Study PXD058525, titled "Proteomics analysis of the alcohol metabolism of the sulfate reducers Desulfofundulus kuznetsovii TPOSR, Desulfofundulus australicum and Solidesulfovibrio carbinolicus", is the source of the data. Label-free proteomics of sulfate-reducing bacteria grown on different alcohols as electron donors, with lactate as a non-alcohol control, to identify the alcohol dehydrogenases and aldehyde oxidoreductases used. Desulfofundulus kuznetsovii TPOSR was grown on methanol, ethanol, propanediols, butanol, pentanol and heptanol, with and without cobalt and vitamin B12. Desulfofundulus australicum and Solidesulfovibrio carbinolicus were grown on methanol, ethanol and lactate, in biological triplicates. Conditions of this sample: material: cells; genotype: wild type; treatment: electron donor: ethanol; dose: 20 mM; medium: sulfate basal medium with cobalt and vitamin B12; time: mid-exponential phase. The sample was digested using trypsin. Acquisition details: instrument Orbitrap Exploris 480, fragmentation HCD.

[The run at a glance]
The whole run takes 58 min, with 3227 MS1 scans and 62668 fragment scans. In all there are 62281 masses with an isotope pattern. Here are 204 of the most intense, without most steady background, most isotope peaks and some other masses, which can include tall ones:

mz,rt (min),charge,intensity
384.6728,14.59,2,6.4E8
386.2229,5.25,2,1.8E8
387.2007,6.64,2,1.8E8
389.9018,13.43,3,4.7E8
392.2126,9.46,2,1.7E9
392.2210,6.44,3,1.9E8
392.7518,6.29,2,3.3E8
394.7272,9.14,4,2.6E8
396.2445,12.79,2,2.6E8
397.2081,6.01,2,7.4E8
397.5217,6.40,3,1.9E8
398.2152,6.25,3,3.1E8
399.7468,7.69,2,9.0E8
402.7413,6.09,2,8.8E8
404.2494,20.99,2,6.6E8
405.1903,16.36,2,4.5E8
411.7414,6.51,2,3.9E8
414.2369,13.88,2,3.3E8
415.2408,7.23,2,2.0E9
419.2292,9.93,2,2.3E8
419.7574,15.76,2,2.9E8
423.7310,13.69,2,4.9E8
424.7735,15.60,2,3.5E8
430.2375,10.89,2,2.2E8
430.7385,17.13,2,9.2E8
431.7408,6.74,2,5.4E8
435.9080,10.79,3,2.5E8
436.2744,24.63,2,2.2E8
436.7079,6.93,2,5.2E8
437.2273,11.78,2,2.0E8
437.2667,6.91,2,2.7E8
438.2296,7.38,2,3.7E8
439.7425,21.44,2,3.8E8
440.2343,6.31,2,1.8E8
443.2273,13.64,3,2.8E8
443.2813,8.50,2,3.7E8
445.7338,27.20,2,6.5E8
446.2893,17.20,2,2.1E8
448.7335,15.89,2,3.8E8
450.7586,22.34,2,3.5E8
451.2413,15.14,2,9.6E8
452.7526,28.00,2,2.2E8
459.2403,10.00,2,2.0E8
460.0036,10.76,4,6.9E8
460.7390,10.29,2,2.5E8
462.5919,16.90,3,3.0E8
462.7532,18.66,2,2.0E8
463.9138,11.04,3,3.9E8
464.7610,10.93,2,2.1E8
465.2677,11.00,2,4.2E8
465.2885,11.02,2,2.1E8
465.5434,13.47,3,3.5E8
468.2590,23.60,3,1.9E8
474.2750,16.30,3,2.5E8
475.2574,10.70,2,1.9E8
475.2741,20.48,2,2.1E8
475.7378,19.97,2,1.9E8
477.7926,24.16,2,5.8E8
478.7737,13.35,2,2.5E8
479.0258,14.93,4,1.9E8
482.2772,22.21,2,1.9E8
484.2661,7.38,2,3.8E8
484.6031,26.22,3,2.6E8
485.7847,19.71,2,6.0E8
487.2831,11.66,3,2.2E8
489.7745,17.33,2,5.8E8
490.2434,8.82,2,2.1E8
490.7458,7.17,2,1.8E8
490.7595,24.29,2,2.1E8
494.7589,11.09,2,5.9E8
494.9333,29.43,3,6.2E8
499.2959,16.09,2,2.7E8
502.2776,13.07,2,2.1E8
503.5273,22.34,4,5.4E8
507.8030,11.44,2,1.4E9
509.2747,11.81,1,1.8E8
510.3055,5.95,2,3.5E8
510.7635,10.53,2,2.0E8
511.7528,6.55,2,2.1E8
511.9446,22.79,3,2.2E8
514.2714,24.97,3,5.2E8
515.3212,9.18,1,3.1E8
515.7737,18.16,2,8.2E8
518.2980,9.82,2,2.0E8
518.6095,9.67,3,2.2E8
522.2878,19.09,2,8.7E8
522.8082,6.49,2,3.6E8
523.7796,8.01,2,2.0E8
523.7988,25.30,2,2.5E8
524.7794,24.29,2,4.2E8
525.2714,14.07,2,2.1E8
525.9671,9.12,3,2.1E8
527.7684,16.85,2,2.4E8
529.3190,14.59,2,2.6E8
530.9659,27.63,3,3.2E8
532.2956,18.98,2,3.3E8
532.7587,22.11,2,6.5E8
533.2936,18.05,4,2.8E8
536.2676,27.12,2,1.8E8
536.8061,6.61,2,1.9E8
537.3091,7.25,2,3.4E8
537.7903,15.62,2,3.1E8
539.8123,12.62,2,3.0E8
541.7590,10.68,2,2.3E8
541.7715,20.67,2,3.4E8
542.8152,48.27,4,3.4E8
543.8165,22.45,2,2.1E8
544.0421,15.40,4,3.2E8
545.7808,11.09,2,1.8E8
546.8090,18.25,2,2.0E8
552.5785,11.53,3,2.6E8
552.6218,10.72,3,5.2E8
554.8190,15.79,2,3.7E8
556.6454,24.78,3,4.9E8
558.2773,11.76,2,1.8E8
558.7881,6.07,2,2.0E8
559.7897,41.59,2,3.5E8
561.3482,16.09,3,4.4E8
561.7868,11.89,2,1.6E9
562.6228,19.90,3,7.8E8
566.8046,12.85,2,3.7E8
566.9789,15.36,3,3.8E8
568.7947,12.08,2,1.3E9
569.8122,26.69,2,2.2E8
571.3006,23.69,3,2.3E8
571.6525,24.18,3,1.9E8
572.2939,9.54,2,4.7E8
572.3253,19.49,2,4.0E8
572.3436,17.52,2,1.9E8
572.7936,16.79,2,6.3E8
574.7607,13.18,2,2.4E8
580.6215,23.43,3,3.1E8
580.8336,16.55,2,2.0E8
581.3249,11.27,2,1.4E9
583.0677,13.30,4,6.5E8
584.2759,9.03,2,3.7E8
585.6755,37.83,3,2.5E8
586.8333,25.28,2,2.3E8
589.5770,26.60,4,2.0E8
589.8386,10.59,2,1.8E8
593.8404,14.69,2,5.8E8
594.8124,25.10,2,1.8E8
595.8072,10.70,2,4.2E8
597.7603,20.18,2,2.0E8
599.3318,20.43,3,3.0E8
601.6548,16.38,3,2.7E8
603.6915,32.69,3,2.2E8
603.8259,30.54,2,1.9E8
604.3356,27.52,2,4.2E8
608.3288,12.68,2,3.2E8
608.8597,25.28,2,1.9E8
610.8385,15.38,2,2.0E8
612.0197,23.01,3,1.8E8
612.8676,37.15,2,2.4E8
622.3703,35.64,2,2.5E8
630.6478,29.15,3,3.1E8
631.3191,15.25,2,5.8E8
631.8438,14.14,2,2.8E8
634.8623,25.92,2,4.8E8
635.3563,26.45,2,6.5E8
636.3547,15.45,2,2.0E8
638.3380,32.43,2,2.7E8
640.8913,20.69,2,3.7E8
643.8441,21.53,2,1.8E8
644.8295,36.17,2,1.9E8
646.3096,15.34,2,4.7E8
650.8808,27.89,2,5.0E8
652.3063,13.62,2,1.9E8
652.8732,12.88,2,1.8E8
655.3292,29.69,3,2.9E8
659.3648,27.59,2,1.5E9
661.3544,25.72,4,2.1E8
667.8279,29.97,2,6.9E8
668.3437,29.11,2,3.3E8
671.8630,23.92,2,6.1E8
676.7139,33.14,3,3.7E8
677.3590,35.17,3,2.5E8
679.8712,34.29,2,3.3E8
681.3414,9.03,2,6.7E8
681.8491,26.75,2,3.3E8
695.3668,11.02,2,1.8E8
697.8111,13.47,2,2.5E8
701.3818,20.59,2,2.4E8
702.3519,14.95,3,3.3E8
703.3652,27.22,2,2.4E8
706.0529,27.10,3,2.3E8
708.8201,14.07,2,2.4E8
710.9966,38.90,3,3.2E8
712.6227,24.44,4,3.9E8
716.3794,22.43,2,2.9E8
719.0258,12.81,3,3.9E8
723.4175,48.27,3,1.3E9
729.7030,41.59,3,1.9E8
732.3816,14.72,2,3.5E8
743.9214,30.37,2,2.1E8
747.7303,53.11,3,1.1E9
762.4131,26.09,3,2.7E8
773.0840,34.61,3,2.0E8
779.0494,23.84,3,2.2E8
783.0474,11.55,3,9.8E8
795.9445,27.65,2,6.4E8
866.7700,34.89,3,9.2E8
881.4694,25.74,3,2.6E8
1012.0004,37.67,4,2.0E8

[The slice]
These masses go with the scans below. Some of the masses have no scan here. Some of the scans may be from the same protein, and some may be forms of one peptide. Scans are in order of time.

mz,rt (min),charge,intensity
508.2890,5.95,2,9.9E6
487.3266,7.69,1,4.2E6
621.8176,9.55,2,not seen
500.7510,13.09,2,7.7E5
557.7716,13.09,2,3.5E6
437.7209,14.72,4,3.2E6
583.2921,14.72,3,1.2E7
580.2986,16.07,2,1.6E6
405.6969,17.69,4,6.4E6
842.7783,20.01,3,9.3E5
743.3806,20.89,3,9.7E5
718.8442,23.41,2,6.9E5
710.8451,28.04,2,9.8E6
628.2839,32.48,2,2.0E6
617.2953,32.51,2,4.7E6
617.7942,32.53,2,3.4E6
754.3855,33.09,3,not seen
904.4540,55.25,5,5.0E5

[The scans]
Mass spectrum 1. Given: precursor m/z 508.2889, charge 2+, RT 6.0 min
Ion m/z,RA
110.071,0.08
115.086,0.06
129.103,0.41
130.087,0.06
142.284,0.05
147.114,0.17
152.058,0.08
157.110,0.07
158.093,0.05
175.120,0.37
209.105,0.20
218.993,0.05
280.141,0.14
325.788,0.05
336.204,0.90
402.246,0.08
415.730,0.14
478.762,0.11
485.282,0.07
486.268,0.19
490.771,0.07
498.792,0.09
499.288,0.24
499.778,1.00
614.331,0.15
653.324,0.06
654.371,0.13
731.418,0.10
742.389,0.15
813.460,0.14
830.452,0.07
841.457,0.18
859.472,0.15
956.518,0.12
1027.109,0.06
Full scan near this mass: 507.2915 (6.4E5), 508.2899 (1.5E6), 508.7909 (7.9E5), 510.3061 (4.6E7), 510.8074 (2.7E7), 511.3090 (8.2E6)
Ion assignments: y1-18 at 157.110; y1-17 at 158.093; y1 at 175.120; y3 at 402.246; b4 at 485.282; prec-18(2+) at 499.288; prec-17(2+) at 499.778; b5 at 614.331; y6 at 731.418; b6 at 742.389; a7 at 813.460; b7 at 841.457; y7 at 859.472
Proposed sequence: RQTVEQVR
Reliability: 0.99
From: Ribosome hibernation promoting factor (raiA, A0A4P6HMN9, Solidesulfovibrio carbinolicus)

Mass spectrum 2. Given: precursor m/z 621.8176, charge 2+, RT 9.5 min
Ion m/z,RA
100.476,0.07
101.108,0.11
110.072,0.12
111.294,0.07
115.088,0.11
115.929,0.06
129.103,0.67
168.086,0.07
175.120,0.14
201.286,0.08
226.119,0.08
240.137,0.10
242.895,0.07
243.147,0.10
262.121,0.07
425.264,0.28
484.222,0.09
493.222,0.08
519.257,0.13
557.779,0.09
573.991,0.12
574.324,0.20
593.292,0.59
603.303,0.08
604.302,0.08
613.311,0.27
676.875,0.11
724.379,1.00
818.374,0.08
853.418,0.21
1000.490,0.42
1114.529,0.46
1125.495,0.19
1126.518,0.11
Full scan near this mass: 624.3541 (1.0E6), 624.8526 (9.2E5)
Ion assignments: a1 at 101.108; imm(H) at 110.072; y1 at 175.120; b2-17 at 226.119; b2 at 243.147; NF internal at 262.121; y3 at 425.264; b4 at 519.257; prec-17(2+) at 613.311; y6 at 724.379; b7 at 818.374; y7 at 853.418; y8 at 1000.490; y9 at 1114.529
Proposed sequence: KNFEPSDHLR
Reliability: 0.99
From: Ribosome hibernation promoting factor (raiA, A0A4P6HMN9, Solidesulfovibrio carbinolicus)

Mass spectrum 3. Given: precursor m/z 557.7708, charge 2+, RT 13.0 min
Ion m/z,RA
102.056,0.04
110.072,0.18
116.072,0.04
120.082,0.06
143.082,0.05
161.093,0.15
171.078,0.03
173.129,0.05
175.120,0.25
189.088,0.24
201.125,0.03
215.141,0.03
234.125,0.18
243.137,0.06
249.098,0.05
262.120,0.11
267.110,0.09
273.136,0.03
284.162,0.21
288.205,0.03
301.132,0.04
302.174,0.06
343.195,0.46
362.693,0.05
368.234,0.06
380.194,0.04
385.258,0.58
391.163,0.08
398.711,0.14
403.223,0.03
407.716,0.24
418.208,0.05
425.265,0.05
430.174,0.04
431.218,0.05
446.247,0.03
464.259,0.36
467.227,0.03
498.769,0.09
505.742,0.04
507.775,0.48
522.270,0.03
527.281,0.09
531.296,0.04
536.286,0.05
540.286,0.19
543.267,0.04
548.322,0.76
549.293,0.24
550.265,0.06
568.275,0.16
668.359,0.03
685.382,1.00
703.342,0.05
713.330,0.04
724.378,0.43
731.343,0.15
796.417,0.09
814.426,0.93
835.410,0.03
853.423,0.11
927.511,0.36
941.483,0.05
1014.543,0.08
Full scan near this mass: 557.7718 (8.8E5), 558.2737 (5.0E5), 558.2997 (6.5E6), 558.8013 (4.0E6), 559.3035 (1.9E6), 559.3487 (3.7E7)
Against scan 2, the neutral mass is about 128.09 Da lighter. The peaks in common include scan 2's y1, y3, y6 and y7. Moved by the same mass: that scan's b4 to 391.163 (b3 here).
Ion assignments: imm(E) at 102.056; imm(H) at 110.072; imm(F) at 120.082; y1 at 175.120; a2 at 234.125; b2 at 262.120; y2 at 288.205; y6(2+) at 362.693; b3 at 391.163; y7-18(2+) at 418.208; y3 at 425.265; y6 at 724.378; y7-18 at 835.410; y7 at 853.423
Proposed sequence: NFEPSDHLR
Reliability: 0.99
From: Ribosome hibernation promoting factor (raiA, A0A4P6HMN9, Solidesulfovibrio carbinolicus)
Probably mixed in: TSIEHYPIR (2+), giving b2 at 189.088; b3 at 302.174; y3 at 385.258; b4 at 431.218; y4 at 548.322; b5 at 568.275; y5 at 685.382; b6 at 731.343; y6 at 814.426; y7 at 927.511; b8 at 941.483; y8 at 1014.543

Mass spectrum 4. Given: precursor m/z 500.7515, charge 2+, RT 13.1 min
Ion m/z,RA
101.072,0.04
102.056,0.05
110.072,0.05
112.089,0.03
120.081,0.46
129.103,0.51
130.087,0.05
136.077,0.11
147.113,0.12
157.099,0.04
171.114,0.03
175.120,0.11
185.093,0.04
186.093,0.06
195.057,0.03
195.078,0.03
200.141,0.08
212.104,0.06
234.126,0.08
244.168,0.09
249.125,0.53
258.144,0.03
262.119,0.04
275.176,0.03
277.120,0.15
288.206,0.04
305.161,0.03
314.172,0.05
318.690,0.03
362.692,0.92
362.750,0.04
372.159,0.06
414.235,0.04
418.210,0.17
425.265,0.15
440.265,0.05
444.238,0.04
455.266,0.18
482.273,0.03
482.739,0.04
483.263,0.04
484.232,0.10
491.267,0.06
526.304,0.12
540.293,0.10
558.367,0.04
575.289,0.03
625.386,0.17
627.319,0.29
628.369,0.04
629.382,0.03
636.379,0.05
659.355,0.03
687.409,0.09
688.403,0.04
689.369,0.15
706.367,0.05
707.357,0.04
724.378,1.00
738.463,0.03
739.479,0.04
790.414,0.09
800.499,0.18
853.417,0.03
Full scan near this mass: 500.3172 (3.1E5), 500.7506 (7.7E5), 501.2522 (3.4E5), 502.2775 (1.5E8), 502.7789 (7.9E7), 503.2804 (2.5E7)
Against scan 3, the neutral mass is about 114.04 Da lighter. The two peak together, so the shorter may have broken off the longer in the ion source. Shared peaks include scan 3's y1, y2, y3, y6, y6(2+) and y7. Moved by the same mass: that scan's b3 to 277.120 (b2 here).
Ion assignments: imm(E) at 102.056; imm(H) at 110.072; imm(R-17) at 112.089; imm(F) at 120.081; PS-28 internal at 157.099; y1 at 175.120; PS internal at 185.093; a2 at 249.125; b2 at 277.120; y2 at 288.206; y5-18(2+) at 305.161; y6(2+) at 362.692; y7-18(2+) at 418.210; y3 at 425.265; y4 at 540.293; y5 at 627.319; y6-18 at 706.367; y6-17 at 707.357; y6 at 724.378; y7 at 853.417
Proposed sequence: FEPSDHLR
Reliability: 0.99
From: Ribosome hibernation promoting factor (raiA, A0A4P6HMN9, Solidesulfovibrio carbinolicus)

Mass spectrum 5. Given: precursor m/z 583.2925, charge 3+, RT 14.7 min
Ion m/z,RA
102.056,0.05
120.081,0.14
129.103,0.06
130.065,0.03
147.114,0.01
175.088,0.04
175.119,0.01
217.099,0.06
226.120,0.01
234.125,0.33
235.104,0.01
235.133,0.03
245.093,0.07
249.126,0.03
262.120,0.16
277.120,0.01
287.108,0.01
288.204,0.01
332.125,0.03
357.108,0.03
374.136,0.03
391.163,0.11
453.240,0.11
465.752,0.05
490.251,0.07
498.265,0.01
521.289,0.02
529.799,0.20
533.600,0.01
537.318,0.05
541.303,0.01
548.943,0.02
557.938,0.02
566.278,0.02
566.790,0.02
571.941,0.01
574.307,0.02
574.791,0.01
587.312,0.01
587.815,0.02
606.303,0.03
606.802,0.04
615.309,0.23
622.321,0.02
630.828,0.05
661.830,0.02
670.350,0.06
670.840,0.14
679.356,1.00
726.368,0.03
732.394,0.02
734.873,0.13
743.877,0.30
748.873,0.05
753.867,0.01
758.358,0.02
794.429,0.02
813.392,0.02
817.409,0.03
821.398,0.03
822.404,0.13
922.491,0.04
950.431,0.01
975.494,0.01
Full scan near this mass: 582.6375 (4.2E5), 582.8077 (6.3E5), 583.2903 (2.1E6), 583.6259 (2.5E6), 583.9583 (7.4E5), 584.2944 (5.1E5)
Relative to scan 3, this peptide measures about 633.33 Da heavier. The peaks in common include that scan's b2 and b3. Shifted by that mass, divided by the ion's charge: scan 3's y6(2+) to 679.356 (y11(2+) here).
Ion assignments: imm(E) at 102.056; imm(F) at 120.081; y1-18 at 129.103; y1 at 147.114; a2 at 234.125; b2-17 at 245.093; FE-28 internal at 249.126; b2 at 262.120; FE internal at 277.120; b3-17 at 374.136; b3 at 391.163; y11(3+) at 453.240; y8-17(2+) at 521.289; y8(2+) at 529.799; y4 at 537.318; y9(2+) at 587.312; y9(2+) 13C at 587.815; y10-17(2+) at 622.321; y10(2+) at 630.828; y11-18(2+) at 670.350; y11-17(2+) at 670.840; y11(2+) at 679.356; y12-18(2+) at 734.873; y12(2+) at 743.877; y13(2+) at 817.409
Proposed sequence: NFEPSDHLRDYARK
Reliability: 0.99
From: Ribosome hibernation promoting factor (raiA, A0A4P6HMN9, Solidesulfovibrio carbinolicus)

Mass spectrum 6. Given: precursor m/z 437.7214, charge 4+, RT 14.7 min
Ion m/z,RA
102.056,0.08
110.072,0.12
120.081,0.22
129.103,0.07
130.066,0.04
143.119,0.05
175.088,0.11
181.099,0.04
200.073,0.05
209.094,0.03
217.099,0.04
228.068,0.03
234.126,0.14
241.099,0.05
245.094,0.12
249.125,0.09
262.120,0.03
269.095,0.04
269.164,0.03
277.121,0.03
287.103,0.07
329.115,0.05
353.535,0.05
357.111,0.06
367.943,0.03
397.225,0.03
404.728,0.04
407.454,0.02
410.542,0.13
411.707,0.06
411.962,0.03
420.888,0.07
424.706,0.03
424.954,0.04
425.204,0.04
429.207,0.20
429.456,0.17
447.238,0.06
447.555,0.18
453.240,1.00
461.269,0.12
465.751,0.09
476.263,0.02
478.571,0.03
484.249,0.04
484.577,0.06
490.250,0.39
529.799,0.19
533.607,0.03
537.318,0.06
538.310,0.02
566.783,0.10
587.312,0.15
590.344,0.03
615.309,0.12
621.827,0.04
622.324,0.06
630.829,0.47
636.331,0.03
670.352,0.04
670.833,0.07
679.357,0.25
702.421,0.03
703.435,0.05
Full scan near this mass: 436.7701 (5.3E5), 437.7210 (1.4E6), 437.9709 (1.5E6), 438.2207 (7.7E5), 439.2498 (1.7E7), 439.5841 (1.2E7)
Same neutral mass as scan 5, at another charge and at about the same time. The peaks in common include scan 5's b2, y4, y8(2+), y9(2+), y10(2+), y11(2+) and y11(3+).
Ion assignments: imm(E) at 102.056; imm(H) at 110.072; imm(F) at 120.081; y1-18 at 129.103; a2 at 234.126; b2-17 at 245.094; FE-28 internal at 249.125; b2 at 262.120; y4(2+) at 269.164; FE internal at 277.121; y8(3+) at 353.535; y6(2+) at 404.728; y10(3+) at 420.888; y11(3+) at 453.240; y7(2+) at 461.269; y8(2+) at 529.799; y4 at 537.318; y9(2+) at 587.312; y10-18(2+) at 621.827; y10-18(2+) 13C at 622.324; y10(2+) at 630.829; y11-18(2+) at 670.352; y11(2+) at 679.357
Proposed sequence: NFEPSDHLRDYARK
Reliability: 0.99
From: Ribosome hibernation promoting factor (raiA, A0A4P6HMN9, Solidesulfovibrio carbinolicus)

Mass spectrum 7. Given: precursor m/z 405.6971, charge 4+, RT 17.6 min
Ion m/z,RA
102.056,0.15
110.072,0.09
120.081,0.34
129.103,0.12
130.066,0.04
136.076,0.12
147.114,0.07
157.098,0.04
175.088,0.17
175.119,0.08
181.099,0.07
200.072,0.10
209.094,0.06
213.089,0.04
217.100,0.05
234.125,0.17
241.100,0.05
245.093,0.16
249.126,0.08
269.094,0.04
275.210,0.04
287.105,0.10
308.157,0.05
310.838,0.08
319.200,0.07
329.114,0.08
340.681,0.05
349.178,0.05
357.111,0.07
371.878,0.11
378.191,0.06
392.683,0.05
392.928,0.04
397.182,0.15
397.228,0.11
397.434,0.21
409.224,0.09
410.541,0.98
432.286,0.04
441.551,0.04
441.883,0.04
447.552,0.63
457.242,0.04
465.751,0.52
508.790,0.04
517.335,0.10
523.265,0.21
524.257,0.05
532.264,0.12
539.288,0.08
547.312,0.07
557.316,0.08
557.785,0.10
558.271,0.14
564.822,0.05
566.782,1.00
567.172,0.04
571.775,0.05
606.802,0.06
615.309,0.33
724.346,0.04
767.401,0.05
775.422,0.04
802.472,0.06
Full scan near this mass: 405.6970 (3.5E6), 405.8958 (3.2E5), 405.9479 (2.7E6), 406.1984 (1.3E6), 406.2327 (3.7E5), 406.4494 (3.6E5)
Against scan 5, the neutral mass is about 128.10 Da lighter. Shifted by that mass, divided by the ion's charge: scan 5's y4 to 409.224 (y3 here), y8(2+) to 465.751 (y7(2+) here), y9(2+) to 523.265 (y8(2+) here), y10(2+) to 566.782 (y9(2+) here), y11(2+) to 615.309 (y10(2+) here).
Ion assignments: imm(E) at 102.056; imm(H) at 110.072; imm(F) at 120.081; imm(Y) at 136.076; y1 at 175.119; a2 at 234.125; b2-17 at 245.093; y10(4+) at 308.157; y7(3+) at 310.838; y5(2+) at 340.681; y8(3+) at 349.178; y9(3+) at 378.191; y3 at 409.224; y10(3+) at 410.541; y7-17(2+) at 457.242; y7(2+) at 465.751; y8(2+) at 523.265; y9-17(2+) at 558.271; y9(2+) at 566.782; y10-17(2+) at 606.802; y10(2+) at 615.309; y6-18 at 775.422
Proposed sequence: NFEPSDHLRDYAR
Reliability: 0.99
From: Ribosome hibernation promoting factor (raiA, A0A4P6HMN9, Solidesulfovibrio carbinolicus)

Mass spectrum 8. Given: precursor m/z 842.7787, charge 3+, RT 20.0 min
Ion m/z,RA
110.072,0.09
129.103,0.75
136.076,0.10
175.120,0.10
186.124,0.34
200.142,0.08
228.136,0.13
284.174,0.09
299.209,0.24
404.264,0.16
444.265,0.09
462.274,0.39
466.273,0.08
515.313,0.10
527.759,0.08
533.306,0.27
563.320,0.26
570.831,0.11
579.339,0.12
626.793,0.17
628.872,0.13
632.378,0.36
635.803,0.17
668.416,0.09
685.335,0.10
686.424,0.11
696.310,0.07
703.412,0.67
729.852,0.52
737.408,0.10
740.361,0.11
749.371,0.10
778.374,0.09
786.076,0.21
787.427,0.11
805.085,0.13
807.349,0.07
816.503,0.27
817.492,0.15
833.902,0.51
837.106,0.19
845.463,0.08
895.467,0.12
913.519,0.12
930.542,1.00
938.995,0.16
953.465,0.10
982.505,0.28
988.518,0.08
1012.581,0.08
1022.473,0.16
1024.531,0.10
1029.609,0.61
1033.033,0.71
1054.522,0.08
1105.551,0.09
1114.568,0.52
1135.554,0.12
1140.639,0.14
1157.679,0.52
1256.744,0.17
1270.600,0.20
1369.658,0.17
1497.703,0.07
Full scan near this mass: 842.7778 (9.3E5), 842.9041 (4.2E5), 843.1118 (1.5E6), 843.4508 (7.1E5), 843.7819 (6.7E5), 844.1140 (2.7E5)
Ion assignments: imm(Y) at 136.076; y1 at 175.120; GK internal at 186.124; VQ-28 internal at 200.142; VQ internal at 228.136; b3 at 299.209; y3 at 404.264; b4-18 at 444.265; b4 at 462.274; y9(2+) at 515.313; b10(2+) at 527.759; y4 at 533.306; b5 at 563.320; y10-17(2+) at 570.831; y10(2+) at 579.339; b12-18(2+) at 626.793; y11(2+) at 628.872; y5 at 632.378; b12(2+) at 635.803; b13(2+) at 685.335; y6 at 703.412; b14-18(2+) at 740.361; b14(2+) at 749.371; y21(3+) at 786.076; y14(2+) at 787.427; y22(3+) at 805.085; y7 at 816.503; prec-17(3+) at 837.106; y16(2+) at 895.467; y8-17 at 913.519; y8 at 930.542; y17(2+) at 938.995; b9 at 953.465; y18(2+) at 982.505; b19-18(2+) at 988.518; y9-17 at 1012.581; y19-17(2+) at 1024.531; y9 at 1029.609; y19(2+) at 1033.033; b10 at 1054.522; y20-18(2+) at 1105.551; y20(2+) at 1114.568; y10-17 at 1140.639; y10 at 1157.679; y11 at 1256.744; b12 at 1270.600; b13 at 1369.658; b14 at 1497.703
Proposed sequence: LGKYTSSTDTSEVQVNLAVEKTR
Reliability: 0.99
From: Ribosome hibernation promoting factor (raiA, A0A4P6HMN9, Solidesulfovibrio carbinolicus)

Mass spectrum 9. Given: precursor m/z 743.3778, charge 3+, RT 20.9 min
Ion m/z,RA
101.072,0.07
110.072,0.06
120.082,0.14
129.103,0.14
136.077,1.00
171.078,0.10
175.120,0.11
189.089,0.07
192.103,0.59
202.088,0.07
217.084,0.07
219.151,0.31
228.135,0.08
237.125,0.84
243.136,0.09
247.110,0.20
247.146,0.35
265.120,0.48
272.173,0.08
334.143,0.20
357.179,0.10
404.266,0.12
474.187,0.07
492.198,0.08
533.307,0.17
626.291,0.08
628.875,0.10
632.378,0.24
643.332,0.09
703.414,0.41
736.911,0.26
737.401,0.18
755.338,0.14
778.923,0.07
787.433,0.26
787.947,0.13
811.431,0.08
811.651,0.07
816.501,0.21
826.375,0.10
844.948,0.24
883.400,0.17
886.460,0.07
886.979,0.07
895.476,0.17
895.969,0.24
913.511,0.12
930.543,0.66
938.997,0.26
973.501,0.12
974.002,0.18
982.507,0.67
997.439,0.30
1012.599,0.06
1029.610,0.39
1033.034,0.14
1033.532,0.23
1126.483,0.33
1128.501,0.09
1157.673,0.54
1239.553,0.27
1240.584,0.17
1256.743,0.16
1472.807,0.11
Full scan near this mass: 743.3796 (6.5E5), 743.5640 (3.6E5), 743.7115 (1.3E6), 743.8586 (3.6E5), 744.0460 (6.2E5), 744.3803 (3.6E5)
Compared with scan 8, the neutral mass is about 298.20 Da lighter. Shared peaks include scan 8's y10, y11, y11(2+), y14(2+), y16(2+), y17(2+), y18(2+) and y19(2+). Moved by the same mass: scan 8's b5 to 265.120 (b2 here).
Ion assignments: imm(Q) at 101.072; imm(Y) at 136.077; TS-18 internal at 171.078; y1 at 175.120; TS internal at 189.089; TD internal at 217.084; VQ internal at 228.135; a2 at 237.125; b2-18 at 247.110; b2 at 265.120; b3-18 at 334.143; EVQ internal at 357.179; y3 at 404.266; y4 at 533.307; y11(2+) at 628.875; y5 at 632.378; y6 at 703.414; y13(2+) at 736.911; y14-17(2+) at 778.923; y14(2+) at 787.433; y7 at 816.501; y15(2+) at 844.948; y16(2+) at 895.476; y8-17 at 913.511; y8 at 930.543; y17(2+) at 938.997; y18-18(2+) at 973.501; y18-17(2+) at 974.002; y18(2+) at 982.507; y9 at 1029.610; y19(2+) at 1033.034; y19(2+) 13C at 1033.532; y10 at 1157.673; y11 at 1256.743; y13 at 1472.807
Proposed sequence: YTSSTDTSEVQVNLAVEKTR
Reliability: 0.99
From: Ribosome hibernation promoting factor (raiA, A0A4P6HMN9, Solidesulfovibrio carbinolicus)
Probably mixed in: FVIENGAENYSSR (2+), giving b2 at 247.146; y5 at 626.291; y6 at 755.338; y7 at 826.375; y8 at 883.400; y9 at 997.439; y10 at 1126.483

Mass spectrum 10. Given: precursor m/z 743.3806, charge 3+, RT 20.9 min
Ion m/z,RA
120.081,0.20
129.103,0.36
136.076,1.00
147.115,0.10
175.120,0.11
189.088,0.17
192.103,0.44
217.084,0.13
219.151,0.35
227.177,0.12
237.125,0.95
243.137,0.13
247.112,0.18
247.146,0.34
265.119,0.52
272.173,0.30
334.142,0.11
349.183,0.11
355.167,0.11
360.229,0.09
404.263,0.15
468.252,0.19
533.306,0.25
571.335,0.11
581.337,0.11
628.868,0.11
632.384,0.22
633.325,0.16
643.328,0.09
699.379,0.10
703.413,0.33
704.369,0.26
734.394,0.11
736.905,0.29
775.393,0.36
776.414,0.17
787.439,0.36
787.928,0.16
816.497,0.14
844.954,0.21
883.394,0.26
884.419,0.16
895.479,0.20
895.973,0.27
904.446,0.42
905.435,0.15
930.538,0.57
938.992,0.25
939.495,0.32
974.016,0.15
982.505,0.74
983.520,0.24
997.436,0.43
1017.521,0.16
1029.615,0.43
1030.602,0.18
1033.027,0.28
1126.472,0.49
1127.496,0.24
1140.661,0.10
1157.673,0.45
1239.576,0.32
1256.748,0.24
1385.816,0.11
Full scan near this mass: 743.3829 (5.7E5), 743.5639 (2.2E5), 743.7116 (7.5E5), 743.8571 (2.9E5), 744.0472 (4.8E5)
The same precursor as scan 9 and at about the same time. Recurring here: that scan's y11(2+), y13(2+), y14(2+), y15(2+), y16(2+), y17(2+), y18(2+) and y19(2+).
Ion assignments: imm(Y) at 136.076; y1 at 175.120; TS internal at 189.088; TD internal at 217.084; a2 at 237.125; b2-18 at 247.112; b2 at 265.119; b3-18 at 334.142; y3 at 404.263; y4 at 533.306; y11(2+) at 628.868; y5 at 632.384; y6 at 703.413; y13(2+) at 736.905; y14(2+) at 787.439; y7 at 816.497; y15(2+) at 844.954; y16(2+) at 895.479; y16(2+) 13C at 895.973; y8 at 930.538; y17(2+) at 938.992; y17(2+) 13C at 939.495; y18(2+) at 982.505; y9 at 1029.615; y19(2+) at 1033.027; y10 at 1157.673; y11 at 1256.748
Proposed sequence: YTSSTDTSEVQVNLAVEKTR
Reliability: 0.99
From: Ribosome hibernation promoting factor (raiA, A0A4P6HMN9, Solidesulfovibrio carbinolicus)
Probably mixed in: FVIENGAENYSSR (2+), giving b2 at 247.146; y3 at 349.183; b3 at 360.229; y8 at 883.394; y9 at 997.436

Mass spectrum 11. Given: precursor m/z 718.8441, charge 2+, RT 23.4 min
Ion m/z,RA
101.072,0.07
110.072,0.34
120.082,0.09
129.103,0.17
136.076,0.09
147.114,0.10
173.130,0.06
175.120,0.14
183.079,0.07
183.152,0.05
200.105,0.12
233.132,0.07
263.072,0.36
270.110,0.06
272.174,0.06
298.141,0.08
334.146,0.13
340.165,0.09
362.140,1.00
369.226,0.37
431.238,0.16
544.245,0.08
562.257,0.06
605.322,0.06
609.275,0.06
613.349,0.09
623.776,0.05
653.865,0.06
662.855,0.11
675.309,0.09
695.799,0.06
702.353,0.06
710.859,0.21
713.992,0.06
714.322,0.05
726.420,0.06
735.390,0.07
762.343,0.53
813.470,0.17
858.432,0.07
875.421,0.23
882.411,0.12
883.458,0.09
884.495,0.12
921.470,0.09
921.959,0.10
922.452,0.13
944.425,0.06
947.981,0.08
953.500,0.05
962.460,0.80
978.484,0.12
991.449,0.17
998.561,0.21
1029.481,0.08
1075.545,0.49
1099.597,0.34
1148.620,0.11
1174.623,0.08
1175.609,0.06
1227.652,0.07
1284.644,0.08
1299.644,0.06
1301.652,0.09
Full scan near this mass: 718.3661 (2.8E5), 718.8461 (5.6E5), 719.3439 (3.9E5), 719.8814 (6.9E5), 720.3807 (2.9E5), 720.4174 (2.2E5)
Ion assignments: y1 at 175.120; AAG internal at 200.105; b2 at 263.072; b3-64 at 298.141; a3 at 334.146; b3 at 362.140; y5 at 431.238; b5-18 at 544.245; b5 at 562.257; y7 at 675.309; y8 at 762.343; y9 at 875.421; y10 at 962.460; y11 at 1075.545; y12 at 1174.623
Proposed sequence: M(ox)DVISISEDAAGGR
Reliability: 0.99
From: Ribosome hibernation promoting factor (raiA, A0A4P6HMN9, Solidesulfovibrio carbinolicus)

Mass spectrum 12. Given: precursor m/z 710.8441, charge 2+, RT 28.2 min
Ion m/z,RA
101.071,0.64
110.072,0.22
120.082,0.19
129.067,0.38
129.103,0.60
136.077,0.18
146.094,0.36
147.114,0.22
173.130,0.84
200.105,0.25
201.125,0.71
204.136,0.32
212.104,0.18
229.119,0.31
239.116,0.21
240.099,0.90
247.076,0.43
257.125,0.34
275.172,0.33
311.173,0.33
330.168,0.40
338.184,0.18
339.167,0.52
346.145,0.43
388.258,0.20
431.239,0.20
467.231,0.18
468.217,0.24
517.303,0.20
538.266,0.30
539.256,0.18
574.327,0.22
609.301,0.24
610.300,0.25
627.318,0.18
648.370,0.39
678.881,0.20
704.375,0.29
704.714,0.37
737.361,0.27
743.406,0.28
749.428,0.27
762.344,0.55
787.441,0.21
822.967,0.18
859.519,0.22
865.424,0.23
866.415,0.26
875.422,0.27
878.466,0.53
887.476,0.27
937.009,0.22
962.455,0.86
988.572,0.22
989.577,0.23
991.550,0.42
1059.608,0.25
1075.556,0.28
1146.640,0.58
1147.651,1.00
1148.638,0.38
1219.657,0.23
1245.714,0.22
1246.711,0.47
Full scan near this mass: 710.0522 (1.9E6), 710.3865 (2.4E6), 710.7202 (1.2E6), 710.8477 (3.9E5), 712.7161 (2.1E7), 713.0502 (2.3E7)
Relative to scan 11, the neutral mass is about 16.00 Da lighter. Recurring here: scan 11's y5, y8, y10 and y11. Shifted by that mass: that scan's b2 to 247.076, b3 to 346.145.
Ion assignments: b2 at 247.076; b3 at 346.145; y5 at 431.239; y8 at 762.344; b8 at 875.422; y10 at 962.455; y11 at 1075.556
Proposed sequence: MDVISISEDAAGGR
Reliability: 0.90
From: Ribosome hibernation promoting factor (raiA, A0A4P6HMN9, Solidesulfovibrio carbinolicus)
Probably mixed in: QQVEAAQQVSAETLKELAGK (3+), giving y1 at 147.114; y2 at 204.136; b2 at 257.125; y3 at 275.172; y4 at 388.258; y5 at 517.303; y9 at 988.572; y10 at 1059.608; y11 at 1146.640; y12 at 1245.714

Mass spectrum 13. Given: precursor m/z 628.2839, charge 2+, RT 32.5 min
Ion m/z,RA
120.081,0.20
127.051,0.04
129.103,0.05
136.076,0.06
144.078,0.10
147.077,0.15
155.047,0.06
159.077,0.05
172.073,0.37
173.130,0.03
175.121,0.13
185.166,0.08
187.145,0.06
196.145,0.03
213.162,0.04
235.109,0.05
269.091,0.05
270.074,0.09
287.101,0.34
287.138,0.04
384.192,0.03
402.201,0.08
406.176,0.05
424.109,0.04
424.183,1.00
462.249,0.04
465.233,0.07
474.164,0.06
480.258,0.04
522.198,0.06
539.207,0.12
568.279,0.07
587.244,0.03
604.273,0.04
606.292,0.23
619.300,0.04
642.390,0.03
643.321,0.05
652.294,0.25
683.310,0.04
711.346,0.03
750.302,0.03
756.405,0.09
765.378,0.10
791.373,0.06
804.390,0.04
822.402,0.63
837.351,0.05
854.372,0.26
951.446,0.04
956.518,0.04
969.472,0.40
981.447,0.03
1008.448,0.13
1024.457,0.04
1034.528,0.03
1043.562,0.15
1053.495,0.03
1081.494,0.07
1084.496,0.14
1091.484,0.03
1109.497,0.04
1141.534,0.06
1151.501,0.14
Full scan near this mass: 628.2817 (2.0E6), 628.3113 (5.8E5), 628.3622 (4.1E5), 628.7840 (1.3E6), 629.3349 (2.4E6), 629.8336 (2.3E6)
Ion assignments: imm(F) at 120.081; a2 at 144.078; y2 at 147.077; b2-17 at 155.047; GT internal at 159.077; b2 at 172.073; b3-18 at 269.091; b3-17 at 270.074; b3 at 287.101; y4-18 at 287.138; y5-18 at 384.192; y5 at 402.201; b5-17 at 474.164; y6 at 539.207; b6-17 at 587.244; b6 at 604.273; y7 at 652.294; y8 at 765.378; y9-18 at 804.390; y9 at 822.402; b8-17 at 837.351; b8 at 854.372; y10 at 969.472; b10 at 1008.448; a11 at 1081.494; y11 at 1084.496; b11-18 at 1091.484; b11 at 1109.497
Proposed sequence: NGDFGLIDPGTGA plus a sodium ion in place of a proton (+21.982 Da), site not determined
Reliability: 0.90
From: Ribosome hibernation promoting factor (raiA, A0A4P6HMN9, Solidesulfovibrio carbinolicus)

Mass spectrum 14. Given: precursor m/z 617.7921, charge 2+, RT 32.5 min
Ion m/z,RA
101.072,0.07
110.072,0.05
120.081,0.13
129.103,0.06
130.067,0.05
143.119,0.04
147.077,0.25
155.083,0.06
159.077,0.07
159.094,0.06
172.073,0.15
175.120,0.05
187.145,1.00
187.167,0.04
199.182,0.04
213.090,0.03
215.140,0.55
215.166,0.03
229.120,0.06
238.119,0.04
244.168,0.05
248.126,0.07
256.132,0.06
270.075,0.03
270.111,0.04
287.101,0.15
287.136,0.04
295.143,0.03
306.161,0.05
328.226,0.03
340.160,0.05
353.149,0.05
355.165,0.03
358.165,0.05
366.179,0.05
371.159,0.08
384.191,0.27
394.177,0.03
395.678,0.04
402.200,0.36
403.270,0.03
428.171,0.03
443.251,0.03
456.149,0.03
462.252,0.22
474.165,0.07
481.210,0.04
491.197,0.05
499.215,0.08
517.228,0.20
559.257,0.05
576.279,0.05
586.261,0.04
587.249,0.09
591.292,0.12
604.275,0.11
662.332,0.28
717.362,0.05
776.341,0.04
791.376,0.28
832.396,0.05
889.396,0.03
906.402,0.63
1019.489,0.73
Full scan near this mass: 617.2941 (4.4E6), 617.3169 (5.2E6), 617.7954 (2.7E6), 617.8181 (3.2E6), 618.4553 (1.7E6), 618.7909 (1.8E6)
Ion assignments: imm(F) at 120.081; y2 at 147.077; b2 at 172.073; PGT-18 internal at 238.119; y3 at 248.126; PGT internal at 256.132; b3-17 at 270.075; DPG internal at 270.111; b3 at 287.101; y4-18 at 287.136; DPGT internal at 371.159; y5-18 at 384.191; y5 at 402.200; b5-17 at 474.165; b5 at 491.197; y6-18 at 499.215; y6 at 517.228; a6 at 576.279; b6-18 at 586.261; b6-17 at 587.249; b6 at 604.275; b7 at 717.362; b8 at 832.396
Proposed sequence: NGDFGLIDPGTGA picked at isotope +1
Reliability: 0.90
From: Ribosome hibernation promoting factor (raiA, A0A4P6HMN9, Solidesulfovibrio carbinolicus)

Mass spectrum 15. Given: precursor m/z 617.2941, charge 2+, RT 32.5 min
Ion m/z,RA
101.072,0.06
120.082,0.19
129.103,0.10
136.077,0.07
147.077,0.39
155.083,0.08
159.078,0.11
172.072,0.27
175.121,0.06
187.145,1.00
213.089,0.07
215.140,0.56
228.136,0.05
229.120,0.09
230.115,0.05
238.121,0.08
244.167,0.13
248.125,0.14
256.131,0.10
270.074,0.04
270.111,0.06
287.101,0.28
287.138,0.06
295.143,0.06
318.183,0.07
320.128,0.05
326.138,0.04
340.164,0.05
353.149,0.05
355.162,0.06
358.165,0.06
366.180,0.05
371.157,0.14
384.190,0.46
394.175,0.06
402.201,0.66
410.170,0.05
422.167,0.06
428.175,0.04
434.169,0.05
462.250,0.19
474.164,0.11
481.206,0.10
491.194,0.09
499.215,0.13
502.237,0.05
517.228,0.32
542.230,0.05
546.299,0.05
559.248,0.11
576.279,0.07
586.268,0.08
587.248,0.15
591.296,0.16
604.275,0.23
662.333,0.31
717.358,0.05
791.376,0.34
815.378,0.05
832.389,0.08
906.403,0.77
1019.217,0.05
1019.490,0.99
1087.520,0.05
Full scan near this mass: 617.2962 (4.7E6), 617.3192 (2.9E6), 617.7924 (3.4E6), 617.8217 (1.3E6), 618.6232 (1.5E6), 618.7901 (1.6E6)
Compared with scan 13, the neutral mass is about 21.98 Da lighter. The peaks in common include that scan's b2, b3, b6, y2 and y5. Moved by the same mass: scan 13's b8 to 832.389, b11 to 1087.520, y6 to 517.228.
Ion assignments: imm(F) at 120.082; y2 at 147.077; b2 at 172.072; y3-18 at 230.115; PGT-18 internal at 238.121; y3 at 248.125; PGT internal at 256.131; b3-17 at 270.074; DPG internal at 270.111; b3 at 287.101; y4-18 at 287.138; FGL internal at 318.183; GDF internal at 320.128; DPGT internal at 371.157; y5-18 at 384.190; y5 at 402.201; b4 at 434.169; b5-17 at 474.164; b5 at 491.194; y6-18 at 499.215; y6 at 517.228; a6 at 576.279; b6-18 at 586.268; b6-17 at 587.248; b6 at 604.275; b7 at 717.358; b8 at 832.389; b11 at 1087.520
Proposed sequence: NGDFGLIDPGTGA
Reliability: 0.99
From: Ribosome hibernation promoting factor (raiA, A0A4P6HMN9, Solidesulfovibrio carbinolicus)
Probably mixed in: TLLDEAEGVMR (2+), giving y1 at 175.121; b2 at 215.140; y4 at 462.250; y5 at 591.296; y6 at 662.333; y7 at 791.376; y8 at 906.403; y9 at 1019.490

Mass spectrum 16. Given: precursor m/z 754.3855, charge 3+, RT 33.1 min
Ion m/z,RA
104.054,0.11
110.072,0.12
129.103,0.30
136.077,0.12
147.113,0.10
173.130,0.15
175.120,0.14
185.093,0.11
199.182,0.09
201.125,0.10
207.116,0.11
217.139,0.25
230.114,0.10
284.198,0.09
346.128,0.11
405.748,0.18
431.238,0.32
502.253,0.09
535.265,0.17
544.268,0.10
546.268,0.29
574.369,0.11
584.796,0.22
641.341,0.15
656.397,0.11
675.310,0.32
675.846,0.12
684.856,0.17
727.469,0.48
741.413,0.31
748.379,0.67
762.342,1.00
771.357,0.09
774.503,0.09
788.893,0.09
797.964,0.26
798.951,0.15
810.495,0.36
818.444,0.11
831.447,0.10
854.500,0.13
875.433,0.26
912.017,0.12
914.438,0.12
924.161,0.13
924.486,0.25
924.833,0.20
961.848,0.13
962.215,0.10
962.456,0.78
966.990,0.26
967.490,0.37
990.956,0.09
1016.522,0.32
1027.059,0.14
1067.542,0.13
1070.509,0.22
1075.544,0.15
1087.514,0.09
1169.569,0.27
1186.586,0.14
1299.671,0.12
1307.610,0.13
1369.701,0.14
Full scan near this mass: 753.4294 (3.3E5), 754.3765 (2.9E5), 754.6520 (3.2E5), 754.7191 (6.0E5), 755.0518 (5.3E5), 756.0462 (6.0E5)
Against scan 12, this peptide measures about 840.46 Da heavier. The peaks in common include scan 12's y5, y8, y10 and y11. Moved by the same mass: that scan's b2 to 1087.514 (b9 here), b3 to 1186.586 (b10 here).
Ion assignments: imm(M) at 104.054; TV-28 internal at 173.130; y1 at 175.120; TV internal at 201.125; b2 at 230.114; y5 at 431.238; b9-18(2+) at 535.265; b9(2+) at 544.268; y6 at 546.268; b10-18(2+) at 584.796; b11-18(2+) at 641.341; y7 at 675.310; b12-18(2+) at 684.856; prec-18(3+) at 748.379; y8 at 762.342; y15(2+) at 788.893; y9 at 875.433; y10 at 962.456; y18(2+) at 966.990; y18(2+) 13C at 967.490; y19(2+) at 1016.522; b9-17 at 1070.509; y11 at 1075.544; b9 at 1087.514; b10-17 at 1169.569; b10 at 1186.586; b11 at 1299.671; b12-17 at 1369.701
Proposed sequence: QTVEQVRMDVISISEDAAGGR
Reliability: 0.99
From: Ribosome hibernation promoting factor (raiA, A0A4P6HMN9, Solidesulfovibrio carbinolicus)

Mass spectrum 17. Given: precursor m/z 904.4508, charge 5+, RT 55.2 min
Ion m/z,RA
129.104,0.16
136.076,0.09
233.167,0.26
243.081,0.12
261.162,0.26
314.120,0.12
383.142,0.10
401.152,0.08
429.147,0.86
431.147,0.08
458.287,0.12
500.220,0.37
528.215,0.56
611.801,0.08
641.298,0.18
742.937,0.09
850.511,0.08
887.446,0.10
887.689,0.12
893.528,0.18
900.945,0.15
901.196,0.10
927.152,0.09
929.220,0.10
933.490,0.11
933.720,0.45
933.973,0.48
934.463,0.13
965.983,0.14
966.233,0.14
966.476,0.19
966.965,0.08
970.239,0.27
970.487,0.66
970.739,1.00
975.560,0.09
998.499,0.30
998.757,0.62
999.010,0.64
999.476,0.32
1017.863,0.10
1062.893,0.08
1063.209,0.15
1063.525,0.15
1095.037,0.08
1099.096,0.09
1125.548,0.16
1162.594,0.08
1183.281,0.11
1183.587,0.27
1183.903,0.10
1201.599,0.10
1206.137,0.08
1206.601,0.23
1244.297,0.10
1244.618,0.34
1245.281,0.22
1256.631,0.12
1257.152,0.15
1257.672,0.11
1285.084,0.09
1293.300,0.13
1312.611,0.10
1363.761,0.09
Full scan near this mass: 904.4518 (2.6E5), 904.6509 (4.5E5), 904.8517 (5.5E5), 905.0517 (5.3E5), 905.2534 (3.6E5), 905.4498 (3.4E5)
Ion assignments: y1-18 at 129.104; imm(Y) at 136.076; b2 at 243.081; b3 at 314.120; a4 at 401.152; b4 at 429.147; y8(2+) at 458.287; a5 at 500.220; b5 at 528.215; b6 at 641.298; y13(2+) at 742.937; y16(2+) at 893.528; y28(3+) at 1062.893; y20(2+) at 1162.594; y21(2+) at 1206.137; y32(3+) at 1206.601; y33(3+) at 1244.297; y22(2+) at 1256.631; y34(3+) at 1293.300
Proposed sequence: (pyro)-QMADVIFLADNMHISAHETSEDMYSTIDLILDKIEAQAKK
Reliability: 0.90
From: Ribosome hibernation promoting factor (raiA, A0A4P6HMN9, Solidesulfovibrio carbinolicus)

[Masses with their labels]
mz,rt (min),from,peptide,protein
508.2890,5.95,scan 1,RQTVEQVR,raiA
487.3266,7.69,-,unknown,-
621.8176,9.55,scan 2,KNFEPSDHLR,raiA
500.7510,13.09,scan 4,FEPSDHLR,raiA
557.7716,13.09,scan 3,NFEPSDHLR,raiA
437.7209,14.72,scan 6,NFEPSDHLRDYARK,raiA
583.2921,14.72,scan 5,NFEPSDHLRDYARK,raiA
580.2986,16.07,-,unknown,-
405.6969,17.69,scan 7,NFEPSDHLRDYAR,raiA
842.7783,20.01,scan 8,LGKYTSSTDTSEVQVNLAVEKTR,raiA
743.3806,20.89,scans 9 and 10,YTSSTDTSEVQVNLAVEKTR,raiA
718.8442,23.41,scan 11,M(ox)DVISISEDAAGGR,raiA
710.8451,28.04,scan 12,MDVISISEDAAGGR,raiA
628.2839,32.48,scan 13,NGDFGLIDPGTGA with a sodium ion in place of a proton (+21.982 Da) (unlocalised),raiA
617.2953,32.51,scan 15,NGDFGLIDPGTGA,raiA
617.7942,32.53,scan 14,NGDFGLIDPGTGA picked at isotope +1,raiA
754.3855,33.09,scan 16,QTVEQVRMDVISISEDAAGGR,raiA
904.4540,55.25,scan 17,(pyro)-QMADVIFLADNMHISAHETSEDMYSTIDLILDKIEAQAKK,raiA

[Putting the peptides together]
- Scans 1, 2, 3, 4, 5, 6, 7, 8, 9, 10, 11, 12, 13, 14, 15, 16 and 17: 12 peptides of Ribosome hibernation promoting factor (raiA, A0A4P6HMN9, Solidesulfovibrio carbinolicus). These scans cover residues 8-22, 27-89, 99-120 and 170-182 of its 182 residues.